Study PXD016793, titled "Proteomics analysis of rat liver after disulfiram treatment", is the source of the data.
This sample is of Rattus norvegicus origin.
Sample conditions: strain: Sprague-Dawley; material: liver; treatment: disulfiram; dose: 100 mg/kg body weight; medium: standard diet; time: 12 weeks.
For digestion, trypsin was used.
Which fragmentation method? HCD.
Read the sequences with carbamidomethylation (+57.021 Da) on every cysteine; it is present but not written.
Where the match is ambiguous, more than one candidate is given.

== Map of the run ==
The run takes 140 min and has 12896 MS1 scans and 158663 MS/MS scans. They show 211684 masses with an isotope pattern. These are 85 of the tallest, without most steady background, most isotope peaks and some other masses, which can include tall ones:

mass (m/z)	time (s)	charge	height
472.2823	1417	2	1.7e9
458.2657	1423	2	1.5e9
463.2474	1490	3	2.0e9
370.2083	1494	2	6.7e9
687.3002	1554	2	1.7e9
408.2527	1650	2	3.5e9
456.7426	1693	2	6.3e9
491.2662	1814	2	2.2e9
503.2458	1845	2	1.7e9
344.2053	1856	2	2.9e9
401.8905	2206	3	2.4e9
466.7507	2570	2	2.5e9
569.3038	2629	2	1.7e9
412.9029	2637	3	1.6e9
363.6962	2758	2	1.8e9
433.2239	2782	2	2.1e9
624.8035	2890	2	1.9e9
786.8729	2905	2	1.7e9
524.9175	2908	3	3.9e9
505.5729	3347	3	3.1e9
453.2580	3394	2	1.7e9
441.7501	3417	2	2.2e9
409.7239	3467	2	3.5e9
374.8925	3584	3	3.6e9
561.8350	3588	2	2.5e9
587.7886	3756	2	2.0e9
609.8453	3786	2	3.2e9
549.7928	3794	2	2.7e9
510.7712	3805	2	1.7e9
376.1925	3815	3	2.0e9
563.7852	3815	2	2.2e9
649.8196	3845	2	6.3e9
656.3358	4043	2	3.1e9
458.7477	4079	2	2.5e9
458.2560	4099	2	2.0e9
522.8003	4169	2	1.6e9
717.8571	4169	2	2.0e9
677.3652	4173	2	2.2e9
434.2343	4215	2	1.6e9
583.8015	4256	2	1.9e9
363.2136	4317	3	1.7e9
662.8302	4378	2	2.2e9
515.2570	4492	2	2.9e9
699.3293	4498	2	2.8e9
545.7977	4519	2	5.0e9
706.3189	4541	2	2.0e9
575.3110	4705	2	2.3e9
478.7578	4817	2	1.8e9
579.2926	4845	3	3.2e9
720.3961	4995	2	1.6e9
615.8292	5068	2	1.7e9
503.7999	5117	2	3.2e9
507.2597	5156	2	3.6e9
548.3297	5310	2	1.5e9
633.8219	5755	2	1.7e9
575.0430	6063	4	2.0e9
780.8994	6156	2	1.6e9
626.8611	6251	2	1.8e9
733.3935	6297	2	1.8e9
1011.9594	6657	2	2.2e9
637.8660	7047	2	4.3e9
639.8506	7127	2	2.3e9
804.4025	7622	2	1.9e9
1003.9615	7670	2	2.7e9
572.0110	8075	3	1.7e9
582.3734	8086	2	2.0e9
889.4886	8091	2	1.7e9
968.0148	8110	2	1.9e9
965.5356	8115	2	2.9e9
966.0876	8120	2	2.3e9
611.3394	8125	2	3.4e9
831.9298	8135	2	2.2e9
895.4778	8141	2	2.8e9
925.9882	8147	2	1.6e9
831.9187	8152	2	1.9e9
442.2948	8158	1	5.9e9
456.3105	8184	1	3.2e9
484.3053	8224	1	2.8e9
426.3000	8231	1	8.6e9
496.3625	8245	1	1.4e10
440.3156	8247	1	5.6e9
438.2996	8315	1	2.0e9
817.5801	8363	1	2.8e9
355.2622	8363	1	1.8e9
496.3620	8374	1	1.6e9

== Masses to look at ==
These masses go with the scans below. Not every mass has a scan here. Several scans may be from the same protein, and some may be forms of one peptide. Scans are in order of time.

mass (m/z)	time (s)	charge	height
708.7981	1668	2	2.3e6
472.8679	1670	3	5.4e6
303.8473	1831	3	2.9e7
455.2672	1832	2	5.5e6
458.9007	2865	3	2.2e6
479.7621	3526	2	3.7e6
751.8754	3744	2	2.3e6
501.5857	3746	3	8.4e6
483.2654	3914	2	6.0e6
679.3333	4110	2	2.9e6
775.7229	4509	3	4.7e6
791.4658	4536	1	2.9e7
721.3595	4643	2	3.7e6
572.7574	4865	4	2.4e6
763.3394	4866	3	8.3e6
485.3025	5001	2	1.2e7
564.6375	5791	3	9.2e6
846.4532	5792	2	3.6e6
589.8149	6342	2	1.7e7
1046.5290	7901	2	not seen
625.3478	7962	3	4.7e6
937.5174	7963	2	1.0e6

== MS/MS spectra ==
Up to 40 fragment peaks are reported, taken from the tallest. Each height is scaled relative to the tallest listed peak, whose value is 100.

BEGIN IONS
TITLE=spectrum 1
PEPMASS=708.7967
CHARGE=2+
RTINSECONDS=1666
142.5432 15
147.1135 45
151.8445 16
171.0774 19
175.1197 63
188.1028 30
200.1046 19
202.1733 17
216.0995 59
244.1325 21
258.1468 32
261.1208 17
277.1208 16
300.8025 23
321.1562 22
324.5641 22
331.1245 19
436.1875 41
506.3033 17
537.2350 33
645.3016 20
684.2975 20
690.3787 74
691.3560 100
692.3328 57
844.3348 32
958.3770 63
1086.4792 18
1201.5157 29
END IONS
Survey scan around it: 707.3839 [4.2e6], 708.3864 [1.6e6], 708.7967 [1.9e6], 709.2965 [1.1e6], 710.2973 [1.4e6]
Hits:
#1 NTDKNCFTCEK - high
Protein: a variant or close relative of Dihydropyrimidine dehydrogenase [NADP(+)] (Dpyd, O89000)
Fragment assignments: 147.1135 is y1, 436.1875 is y3, 537.2350 is y4, 684.2975 is y5, 844.3348 is y6, 958.3770 is y7, 1086.4792 is y8, 1201.5157 is y9, 216.0995 is b2, 331.1245 is b3, 258.1468 is y2-H2O, 188.1028 is a2

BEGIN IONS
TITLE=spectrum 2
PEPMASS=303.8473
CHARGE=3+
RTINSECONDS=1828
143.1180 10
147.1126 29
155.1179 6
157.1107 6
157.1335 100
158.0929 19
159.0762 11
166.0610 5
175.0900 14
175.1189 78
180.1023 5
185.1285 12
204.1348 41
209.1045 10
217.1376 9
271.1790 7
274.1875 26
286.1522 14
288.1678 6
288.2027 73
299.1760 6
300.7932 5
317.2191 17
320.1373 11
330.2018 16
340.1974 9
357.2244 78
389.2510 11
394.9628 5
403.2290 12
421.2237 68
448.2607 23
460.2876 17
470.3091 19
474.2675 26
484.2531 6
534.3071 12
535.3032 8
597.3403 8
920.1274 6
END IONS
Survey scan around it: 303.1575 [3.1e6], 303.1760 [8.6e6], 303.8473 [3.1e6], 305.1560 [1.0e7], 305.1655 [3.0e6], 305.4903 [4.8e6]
Hits:
#1 IQAHATLR - high
Protein: Dihydropyrimidine dehydrogenase [NADP(+)] (Dpyd, O89000)
Fragment assignments: 175.1189 is y1, 288.2027 is y2, 389.2510 is y3, 460.2876 is y4, 597.3403 is y5, 299.1760 is y5++, 158.0929 is y1-NH3, 271.1790 is y2-NH3

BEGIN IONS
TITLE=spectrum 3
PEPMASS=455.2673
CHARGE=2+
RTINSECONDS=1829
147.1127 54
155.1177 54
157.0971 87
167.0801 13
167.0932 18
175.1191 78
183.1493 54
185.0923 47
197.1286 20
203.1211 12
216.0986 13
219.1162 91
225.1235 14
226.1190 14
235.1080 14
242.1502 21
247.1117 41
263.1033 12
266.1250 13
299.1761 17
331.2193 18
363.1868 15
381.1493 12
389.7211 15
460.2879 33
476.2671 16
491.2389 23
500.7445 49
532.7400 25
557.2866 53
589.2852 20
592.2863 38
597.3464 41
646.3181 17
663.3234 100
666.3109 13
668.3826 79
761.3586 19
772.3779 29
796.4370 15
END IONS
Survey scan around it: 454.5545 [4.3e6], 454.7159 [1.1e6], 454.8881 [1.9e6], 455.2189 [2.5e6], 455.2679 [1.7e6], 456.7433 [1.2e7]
Same neutral mass as scan 2, at another charge and at about the same time. The peaks in common include that scan's y1, y4, y5 and y5++.
Hits:
#1 IQAHATLR - high
Protein: Dihydropyrimidine dehydrogenase [NADP(+)] (Dpyd, O89000)
Fragment assignments: 175.1191 is y1, 460.2879 is y4, 597.3464 is y5, 299.1761 is y5++, 668.3826 is y6, 796.4370 is y7, 242.1502 is b2, 389.7211 is y7-H2O++, 225.1235 is b2-NH3

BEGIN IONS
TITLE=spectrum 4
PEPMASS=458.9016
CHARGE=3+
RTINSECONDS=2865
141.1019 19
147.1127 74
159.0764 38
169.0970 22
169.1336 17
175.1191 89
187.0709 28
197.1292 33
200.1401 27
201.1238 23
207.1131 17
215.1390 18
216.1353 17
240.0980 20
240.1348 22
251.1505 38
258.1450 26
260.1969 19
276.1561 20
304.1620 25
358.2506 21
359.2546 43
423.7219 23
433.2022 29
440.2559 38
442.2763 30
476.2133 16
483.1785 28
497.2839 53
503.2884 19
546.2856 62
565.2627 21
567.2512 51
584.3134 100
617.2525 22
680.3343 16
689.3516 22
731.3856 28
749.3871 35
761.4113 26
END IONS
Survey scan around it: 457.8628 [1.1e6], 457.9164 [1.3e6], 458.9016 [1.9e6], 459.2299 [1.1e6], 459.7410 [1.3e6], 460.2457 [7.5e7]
Hits:
#1 QQEDISKLEER - high
Protein: Macrophage scavenger receptor 1 (Msr1, D3ZDS2)
Fragment assignments: 175.1191 is y1, 304.1620 is y2, 433.2022 is y3, 546.2856 is y4, 761.4113 is y6, 240.0980 is b2-NH3, 483.1785 is b4-H2O

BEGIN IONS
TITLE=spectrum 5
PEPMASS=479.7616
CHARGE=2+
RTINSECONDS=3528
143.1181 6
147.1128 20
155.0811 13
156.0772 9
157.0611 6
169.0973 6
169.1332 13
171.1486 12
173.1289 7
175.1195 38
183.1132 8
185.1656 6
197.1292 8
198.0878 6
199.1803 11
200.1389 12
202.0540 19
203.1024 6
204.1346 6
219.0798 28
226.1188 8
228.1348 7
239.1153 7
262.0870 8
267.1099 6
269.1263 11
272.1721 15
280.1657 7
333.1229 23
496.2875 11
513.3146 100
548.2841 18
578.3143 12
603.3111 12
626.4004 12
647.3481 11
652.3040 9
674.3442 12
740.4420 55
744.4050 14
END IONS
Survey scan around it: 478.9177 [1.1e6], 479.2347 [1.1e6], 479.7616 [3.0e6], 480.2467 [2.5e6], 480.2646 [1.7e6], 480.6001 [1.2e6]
Hits:
#1 AM[+15.9949]NIPQIR - high
Protein: Dihydropyrimidine dehydrogenase [NADP(+)] (Dpyd, O89000)
Fragment assignments: 175.1195 is y1, 513.3146 is y4, 626.4004 is y5, 740.4420 is y6, 219.0798 is b2, 333.1229 is b3, 496.2875 is y4-NH3, 155.0811 is b2-CH4SO, 269.1263 is b3-CH4SO, 200.1389 is int(NI-CO), 226.1188 is int(PQ), 228.1348 is int(NI), 262.0870 is int(M[+15.9949]N)

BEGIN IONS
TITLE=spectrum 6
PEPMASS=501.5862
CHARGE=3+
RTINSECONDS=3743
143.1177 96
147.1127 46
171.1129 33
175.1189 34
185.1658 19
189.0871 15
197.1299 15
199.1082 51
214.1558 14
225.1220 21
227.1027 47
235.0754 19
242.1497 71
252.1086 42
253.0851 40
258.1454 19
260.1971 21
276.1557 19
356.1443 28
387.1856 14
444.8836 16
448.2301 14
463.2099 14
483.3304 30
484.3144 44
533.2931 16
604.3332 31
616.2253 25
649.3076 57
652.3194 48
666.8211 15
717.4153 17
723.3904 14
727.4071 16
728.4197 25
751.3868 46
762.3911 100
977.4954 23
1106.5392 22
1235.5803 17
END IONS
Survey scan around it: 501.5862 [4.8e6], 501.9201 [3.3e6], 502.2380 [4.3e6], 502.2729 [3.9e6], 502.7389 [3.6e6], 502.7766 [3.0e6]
Hits:
#1 AVPEEMELAKEEK - high
Protein: Dihydropyrimidine dehydrogenase [NADP(+)] (Dpyd, O89000)
Fragment assignments: 147.1127 is y1, 276.1557 is y2, 533.2931 is y4, 604.3332 is y5, 717.4153 is y6, 977.4954 is y8, 1106.5392 is y9, 1235.5803 is y10, 666.8211 is y11++, 444.8836 is y11+++, 171.1129 is b2, 258.1454 is y2-H2O, 387.1856 is y3-H2O, 143.1177 is a2, 356.1443 is int(PEE), 616.2253 is int(PEEME)

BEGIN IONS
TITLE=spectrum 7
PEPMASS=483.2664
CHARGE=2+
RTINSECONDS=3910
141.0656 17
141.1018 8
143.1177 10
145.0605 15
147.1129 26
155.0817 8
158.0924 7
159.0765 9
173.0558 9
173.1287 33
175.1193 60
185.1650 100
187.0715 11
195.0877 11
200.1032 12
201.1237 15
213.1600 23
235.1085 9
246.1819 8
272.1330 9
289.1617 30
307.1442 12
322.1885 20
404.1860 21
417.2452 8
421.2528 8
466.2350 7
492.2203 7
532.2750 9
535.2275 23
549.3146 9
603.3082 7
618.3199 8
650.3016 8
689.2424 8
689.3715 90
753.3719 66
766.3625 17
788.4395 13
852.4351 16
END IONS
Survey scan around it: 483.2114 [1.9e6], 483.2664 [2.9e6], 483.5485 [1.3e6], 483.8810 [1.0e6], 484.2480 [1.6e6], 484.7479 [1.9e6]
Hits:
#1 IVGM[+15.9949]QFVR - high
Protein: Dihydropyrimidine dehydrogenase [NADP(+)] (Dpyd, O89000)
Fragment assignments: 175.1193 is y1, 421.2528 is y3, 549.3146 is y4, 753.3719 is y6, 852.4351 is y7, 213.1600 is b2, 158.0924 is y1-NH3, 689.3715 is y6-CH4SO, 788.4395 is y7-CH4SO, 185.1650 is a2

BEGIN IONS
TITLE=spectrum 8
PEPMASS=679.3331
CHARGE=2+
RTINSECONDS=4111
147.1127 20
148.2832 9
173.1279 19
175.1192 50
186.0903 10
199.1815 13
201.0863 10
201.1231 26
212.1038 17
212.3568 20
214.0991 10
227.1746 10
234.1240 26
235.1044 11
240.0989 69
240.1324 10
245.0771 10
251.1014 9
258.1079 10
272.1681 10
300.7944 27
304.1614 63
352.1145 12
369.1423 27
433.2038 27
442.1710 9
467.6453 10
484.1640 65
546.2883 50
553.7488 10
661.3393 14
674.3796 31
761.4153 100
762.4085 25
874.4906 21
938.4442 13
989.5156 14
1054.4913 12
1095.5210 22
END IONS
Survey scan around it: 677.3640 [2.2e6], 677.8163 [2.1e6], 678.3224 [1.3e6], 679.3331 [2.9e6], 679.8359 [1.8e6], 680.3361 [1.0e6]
Against scan 4, the neutral mass is about 17.03 Da lighter. Shared peaks include scan 4's y1, y2, y3, y4 and y6.
Hits:
#1 [-17.0265]-QQEDISKLEER - high
Protein: Macrophage scavenger receptor 1 (Msr1, D3ZDS2)
Fragment assignments: 175.1192 is y1, 304.1614 is y2, 433.2038 is y3, 546.2883 is y4, 674.3796 is y5, 761.4153 is y6, 874.4906 is y7, 989.5156 is y8, 240.0989 is b2, 369.1423 is b3, 484.1640 is b4, 1054.4913 is b9, 352.1145 is b3-NH3, 212.1038 is a2, 173.1279 is int(IS-CO), 201.1231 is int(IS), 245.0771 is int(ED), 258.1079 is int(QE)

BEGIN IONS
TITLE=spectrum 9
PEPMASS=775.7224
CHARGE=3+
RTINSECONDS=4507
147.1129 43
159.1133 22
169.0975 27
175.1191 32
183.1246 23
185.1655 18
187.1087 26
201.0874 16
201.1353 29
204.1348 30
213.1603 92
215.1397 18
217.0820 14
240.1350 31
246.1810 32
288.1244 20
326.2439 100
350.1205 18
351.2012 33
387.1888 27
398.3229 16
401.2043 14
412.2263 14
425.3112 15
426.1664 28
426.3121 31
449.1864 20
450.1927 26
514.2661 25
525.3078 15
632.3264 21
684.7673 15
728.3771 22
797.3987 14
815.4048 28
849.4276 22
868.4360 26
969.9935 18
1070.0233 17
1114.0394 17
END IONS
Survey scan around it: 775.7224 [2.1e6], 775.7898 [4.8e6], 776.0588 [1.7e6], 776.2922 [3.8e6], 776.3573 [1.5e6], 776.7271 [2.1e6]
Hits:
#1 VSAEIQSVKEEQEHVEQEVK - fairly high
Protein: Macrophage scavenger receptor 1 (Msr1, D3ZDS2)
Fragment assignments: 147.1129 is y1, 246.1810 is y2, 632.3264 is y5, 849.4276 is y14++, 969.9935 is y16++, 1070.0233 is y18++, 187.1087 is b2, 387.1888 is b4, 169.0975 is b2-H2O, 240.1350 is b3-H2O, 797.3987 is b8-NH3, 159.1133 is a2, 401.2043 is int(SAEI)

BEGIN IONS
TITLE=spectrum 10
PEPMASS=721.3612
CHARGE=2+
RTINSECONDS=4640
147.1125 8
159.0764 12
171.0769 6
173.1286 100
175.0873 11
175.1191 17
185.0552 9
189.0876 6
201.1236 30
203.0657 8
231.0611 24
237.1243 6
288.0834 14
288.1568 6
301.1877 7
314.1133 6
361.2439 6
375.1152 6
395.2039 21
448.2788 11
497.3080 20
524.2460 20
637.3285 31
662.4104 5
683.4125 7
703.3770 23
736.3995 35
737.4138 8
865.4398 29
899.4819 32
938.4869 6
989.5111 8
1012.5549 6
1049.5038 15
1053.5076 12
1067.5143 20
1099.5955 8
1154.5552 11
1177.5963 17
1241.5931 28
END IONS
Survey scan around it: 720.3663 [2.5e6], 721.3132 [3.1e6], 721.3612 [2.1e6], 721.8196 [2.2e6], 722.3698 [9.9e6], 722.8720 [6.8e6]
Hits:
#1 SISTDEM[+15.9949]TLSTLK - high
Protein: Dihydropyrimidine dehydrogenase [NADP(+)] (Dpyd, O89000)
Fragment assignments: 147.1125 is y1, 361.2439 is y3, 448.2788 is y4, 662.4104 is y6, 938.4869 is y8, 1053.5076 is y9, 1154.5552 is y10, 1241.5931 is y11, 201.1236 is b2, 288.1568 is b3, 989.5111 is y9-CH4SO, 1177.5963 is y11-CH4SO, 173.1286 is a2

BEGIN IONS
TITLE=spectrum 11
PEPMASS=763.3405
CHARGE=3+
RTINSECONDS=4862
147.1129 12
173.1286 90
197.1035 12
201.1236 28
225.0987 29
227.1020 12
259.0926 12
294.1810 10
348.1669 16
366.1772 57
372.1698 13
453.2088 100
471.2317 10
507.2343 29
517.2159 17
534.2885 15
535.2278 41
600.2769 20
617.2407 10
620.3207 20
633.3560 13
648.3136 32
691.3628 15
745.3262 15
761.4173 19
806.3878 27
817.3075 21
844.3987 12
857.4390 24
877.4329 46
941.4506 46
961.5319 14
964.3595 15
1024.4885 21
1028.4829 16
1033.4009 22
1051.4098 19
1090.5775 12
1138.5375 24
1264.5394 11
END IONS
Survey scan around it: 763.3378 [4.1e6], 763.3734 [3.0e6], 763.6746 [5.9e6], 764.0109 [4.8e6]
Hits:
#1 SIEELSDWDGQSPPTM[+15.9949]SHQK - fairly high
Protein: Dihydropyrimidine dehydrogenase [NADP(+)] (Dpyd, O89000)
Fragment assignments: 147.1129 is y1, 844.3987 is y7, 941.4506 is y8, 471.2317 is y8++, 1028.4829 is y9, 201.1236 is b2, 1138.5375 is y10-H2O, 173.1286 is a2

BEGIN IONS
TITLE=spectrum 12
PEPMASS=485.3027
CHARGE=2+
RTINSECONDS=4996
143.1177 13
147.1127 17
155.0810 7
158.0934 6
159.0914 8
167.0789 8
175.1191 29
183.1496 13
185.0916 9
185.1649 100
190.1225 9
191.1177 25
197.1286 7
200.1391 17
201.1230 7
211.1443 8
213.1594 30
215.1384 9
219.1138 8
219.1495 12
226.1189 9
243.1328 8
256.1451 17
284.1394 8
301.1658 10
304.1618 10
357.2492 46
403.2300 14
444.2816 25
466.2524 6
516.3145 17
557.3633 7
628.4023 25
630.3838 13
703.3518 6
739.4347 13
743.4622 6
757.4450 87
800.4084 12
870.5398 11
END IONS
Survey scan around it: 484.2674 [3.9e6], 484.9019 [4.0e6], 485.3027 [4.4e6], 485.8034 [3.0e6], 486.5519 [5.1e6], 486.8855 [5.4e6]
Hits:
#1 VIEALSPIK - high
Protein: Dihydropyrimidine dehydrogenase [NADP(+)] (Dpyd, O89000)
Fragment assignments: 147.1127 is y1, 357.2492 is y3, 444.2816 is y4, 557.3633 is y5, 628.4023 is y6, 757.4450 is y7, 213.1594 is b2, 739.4347 is y7-H2O, 185.1649 is a2, 183.1496 is int(PI-CO), 185.0916 is int(SP), 201.1230 is int(LS), 211.1443 is int(PI), 215.1384 is int(IE-CO), 243.1328 is int(IE)

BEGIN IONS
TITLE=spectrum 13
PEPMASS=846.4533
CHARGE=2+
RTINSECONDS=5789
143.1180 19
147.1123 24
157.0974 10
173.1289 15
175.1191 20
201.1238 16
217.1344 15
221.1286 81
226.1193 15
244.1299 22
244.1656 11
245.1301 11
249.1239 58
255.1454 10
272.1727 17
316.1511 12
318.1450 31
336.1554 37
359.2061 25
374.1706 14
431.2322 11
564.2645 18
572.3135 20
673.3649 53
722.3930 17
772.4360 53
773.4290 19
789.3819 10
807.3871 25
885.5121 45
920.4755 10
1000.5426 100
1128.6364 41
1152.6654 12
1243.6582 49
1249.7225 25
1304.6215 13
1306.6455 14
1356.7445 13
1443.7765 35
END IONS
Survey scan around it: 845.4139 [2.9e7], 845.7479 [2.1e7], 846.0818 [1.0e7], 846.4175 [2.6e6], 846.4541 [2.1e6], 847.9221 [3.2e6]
Hits:
#1 TFSLDKDIVTNVSPR - high
Protein: Dihydropyrimidine dehydrogenase [NADP(+)] (Dpyd, O89000)
Fragment assignments: 175.1191 is y1, 272.1727 is y2, 359.2061 is y3, 572.3135 is y5, 673.3649 is y6, 772.4360 is y7, 885.5121 is y8, 1000.5426 is y9, 1128.6364 is y10, 1243.6582 is y11, 1356.7445 is y12, 1443.7765 is y13, 722.3930 is y13++, 249.1239 is b2, 336.1554 is b3, 564.2645 is b5, 807.3871 is b7, 920.4755 is b8, 255.1454 is y2-NH3, 318.1450 is b3-H2O, 431.2322 is b4-H2O, 789.3819 is b7-H2O, 221.1286 is a2, 173.1289 is int(SL-CO), 201.1238 is int(SL), 244.1299 is int(DK), 316.1511 is int(SLD)

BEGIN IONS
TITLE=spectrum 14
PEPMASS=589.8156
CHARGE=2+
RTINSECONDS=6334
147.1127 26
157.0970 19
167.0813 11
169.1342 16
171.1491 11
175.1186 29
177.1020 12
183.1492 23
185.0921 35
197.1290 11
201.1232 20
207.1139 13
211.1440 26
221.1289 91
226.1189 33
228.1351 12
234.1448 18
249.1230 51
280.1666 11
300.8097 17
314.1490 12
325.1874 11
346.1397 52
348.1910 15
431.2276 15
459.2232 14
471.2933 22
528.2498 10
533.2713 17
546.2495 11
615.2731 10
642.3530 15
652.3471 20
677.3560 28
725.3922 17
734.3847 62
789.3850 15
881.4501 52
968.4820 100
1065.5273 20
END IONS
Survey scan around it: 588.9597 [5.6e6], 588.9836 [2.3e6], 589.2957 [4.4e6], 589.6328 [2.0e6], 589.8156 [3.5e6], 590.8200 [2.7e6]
Hits:
#1 LPSFGPYLER - high
Protein: Dihydropyrimidine dehydrogenase [NADP(+)] (Dpyd, O89000)
Fragment assignments: 175.1186 is y1, 677.3560 is y5, 734.3847 is y6, 881.4501 is y7, 968.4820 is y8, 1065.5273 is y9, 533.2713 is y9++, 211.1440 is b2, 280.1666 is b3-H2O, 183.1492 is a2, 431.2276 is int(GPYL)

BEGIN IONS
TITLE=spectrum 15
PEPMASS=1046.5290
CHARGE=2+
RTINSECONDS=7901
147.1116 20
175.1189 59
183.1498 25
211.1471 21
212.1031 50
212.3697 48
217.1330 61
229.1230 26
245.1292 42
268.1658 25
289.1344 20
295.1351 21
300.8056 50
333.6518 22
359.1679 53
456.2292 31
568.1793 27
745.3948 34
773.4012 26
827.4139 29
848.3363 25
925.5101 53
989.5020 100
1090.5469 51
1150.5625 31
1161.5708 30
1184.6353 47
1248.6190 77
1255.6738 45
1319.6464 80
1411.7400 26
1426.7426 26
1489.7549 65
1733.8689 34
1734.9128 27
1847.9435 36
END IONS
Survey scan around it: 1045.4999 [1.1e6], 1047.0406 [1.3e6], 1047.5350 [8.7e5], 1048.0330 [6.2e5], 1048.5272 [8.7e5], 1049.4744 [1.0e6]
Hits:
#1 FPNPFGLASATPATSTPM[+15.9949]IR - high
Protein: Dihydropyrimidine dehydrogenase [NADP(+)] (Dpyd, O89000)
Fragment assignments: 175.1189 is y1, 989.5020 is y9, 1090.5469 is y10, 1161.5708 is y11, 1248.6190 is y12, 1319.6464 is y13, 1489.7549 is y15, 745.3948 is y15++, 1733.8689 is y17, 1847.9435 is y18, 245.1292 is b2, 359.1679 is b3, 456.2292 is b4, 773.4012 is b7, 925.5101 is y9-CH4SO, 827.4139 is b8-NH3, 217.1330 is a2, 212.1031 is int(PN)

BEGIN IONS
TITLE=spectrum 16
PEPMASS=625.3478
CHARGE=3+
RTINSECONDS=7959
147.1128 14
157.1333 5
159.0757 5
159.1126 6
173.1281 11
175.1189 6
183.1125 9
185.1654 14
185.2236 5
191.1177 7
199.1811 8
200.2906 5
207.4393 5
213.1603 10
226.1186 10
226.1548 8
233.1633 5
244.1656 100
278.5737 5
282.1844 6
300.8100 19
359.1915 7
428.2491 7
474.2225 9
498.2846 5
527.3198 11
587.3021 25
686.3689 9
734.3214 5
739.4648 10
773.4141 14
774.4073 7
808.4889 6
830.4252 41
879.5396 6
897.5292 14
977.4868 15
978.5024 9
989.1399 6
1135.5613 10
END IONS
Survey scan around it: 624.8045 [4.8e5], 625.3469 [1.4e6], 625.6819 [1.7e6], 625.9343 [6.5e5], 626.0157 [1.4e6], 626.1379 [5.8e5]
Hits:
#1 LKADVVISAFGSVLDDPK - high
Protein: a variant or close relative of Dihydropyrimidine dehydrogenase [NADP(+)] (Dpyd, O89000)
Fragment assignments: 147.1128 is y1, 244.1656 is y2, 359.1915 is y3, 474.2225 is y4, 587.3021 is y5, 686.3689 is y6, 773.4141 is y7, 830.4252 is y8, 977.4868 is y9, 1135.5613 is y11, 428.2491 is b4, 527.3198 is b5, 739.4648 is b7, 897.5292 is b9, 226.1548 is y2-H2O, 808.4889 is b8-H2O, 879.5396 is b9-H2O, 159.0757 is int(SA), 185.1654 is int(VI-CO), 213.1603 is int(VI)

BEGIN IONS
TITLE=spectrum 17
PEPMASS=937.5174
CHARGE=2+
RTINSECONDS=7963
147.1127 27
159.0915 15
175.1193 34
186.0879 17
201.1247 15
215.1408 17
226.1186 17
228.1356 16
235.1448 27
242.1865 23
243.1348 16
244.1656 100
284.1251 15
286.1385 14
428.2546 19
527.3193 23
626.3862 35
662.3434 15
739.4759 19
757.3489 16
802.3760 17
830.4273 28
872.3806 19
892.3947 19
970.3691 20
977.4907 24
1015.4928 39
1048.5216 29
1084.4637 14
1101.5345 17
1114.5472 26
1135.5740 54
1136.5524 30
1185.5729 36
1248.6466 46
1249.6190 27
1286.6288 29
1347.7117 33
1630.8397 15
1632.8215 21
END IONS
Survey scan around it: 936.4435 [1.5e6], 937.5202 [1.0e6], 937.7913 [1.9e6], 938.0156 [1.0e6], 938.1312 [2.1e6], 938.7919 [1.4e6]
The same neutral mass as scan 16, at another charge and at about the same time. The peaks in common include scan 16's b4, b5, b7, y1, y2, y8, y9 and y11.
Hits:
#1 LKADVVISAFGSVLDDPK - high
Protein: a variant or close relative of Dihydropyrimidine dehydrogenase [NADP(+)] (Dpyd, O89000)
Fragment assignments: 147.1127 is y1, 244.1656 is y2, 830.4273 is y8, 977.4907 is y9, 1048.5216 is y10, 1135.5740 is y11, 1248.6466 is y12, 1347.7117 is y13, 1632.8215 is y16, 242.1865 is b2, 428.2546 is b4, 527.3193 is b5, 626.3862 is b6, 739.4759 is b7, 201.1247 is int(IS), 286.1385 is int(ADV)

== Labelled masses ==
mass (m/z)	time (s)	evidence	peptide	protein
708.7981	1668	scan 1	NTDKNCFTCEK	a variant or close relative of Dpyd
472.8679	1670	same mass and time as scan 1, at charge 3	NTDKNCFTCEK	a variant or close relative of Dpyd
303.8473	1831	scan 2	IQAHATLR	Dpyd
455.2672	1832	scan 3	IQAHATLR	Dpyd
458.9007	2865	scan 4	QQEDISKLEER	Msr1
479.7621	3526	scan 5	AM[+15.9949]NIPQIR	Dpyd
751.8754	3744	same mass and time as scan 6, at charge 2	AVPEEMELAKEEK	Dpyd
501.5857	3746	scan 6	AVPEEMELAKEEK	Dpyd
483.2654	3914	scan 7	IVGM[+15.9949]QFVR	Dpyd
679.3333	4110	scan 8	[-17.0265]-QQEDISKLEER	Msr1
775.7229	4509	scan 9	VSAEIQSVKEEQEHVEQEVK	Msr1
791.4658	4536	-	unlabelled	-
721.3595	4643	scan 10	SISTDEM[+15.9949]TLSTLK	Dpyd
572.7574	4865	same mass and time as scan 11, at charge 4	SIEELSDWDGQSPPTM[+15.9949]SHQK	Dpyd
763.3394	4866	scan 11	SIEELSDWDGQSPPTM[+15.9949]SHQK	Dpyd
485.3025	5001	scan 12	VIEALSPIK	Dpyd
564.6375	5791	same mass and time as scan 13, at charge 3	TFSLDKDIVTNVSPR	Dpyd
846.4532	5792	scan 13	TFSLDKDIVTNVSPR	Dpyd
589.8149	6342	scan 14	LPSFGPYLER	Dpyd
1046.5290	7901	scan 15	FPNPFGLASATPATSTPM[+15.9949]IR	Dpyd
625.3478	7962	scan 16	LKADVVISAFGSVLDDPK	a variant or close relative of Dpyd
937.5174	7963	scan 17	LKADVVISAFGSVLDDPK	a variant or close relative of Dpyd

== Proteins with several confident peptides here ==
- Scans 1, 2, 3, 5, 6, 7, 10, 11, 12, 13, 14, 15, 16 and 17: 12 peptides of Dihydropyrimidine dehydrogenase [NADP(+)] (Dpyd, O89000) or of its close relatives.
- Scans 4, 8 and 9: 2 peptides of Macrophage scavenger receptor 1 (Msr1, D3ZDS2). These scans cover residues 241-251 and 255-274 of its 541 residues.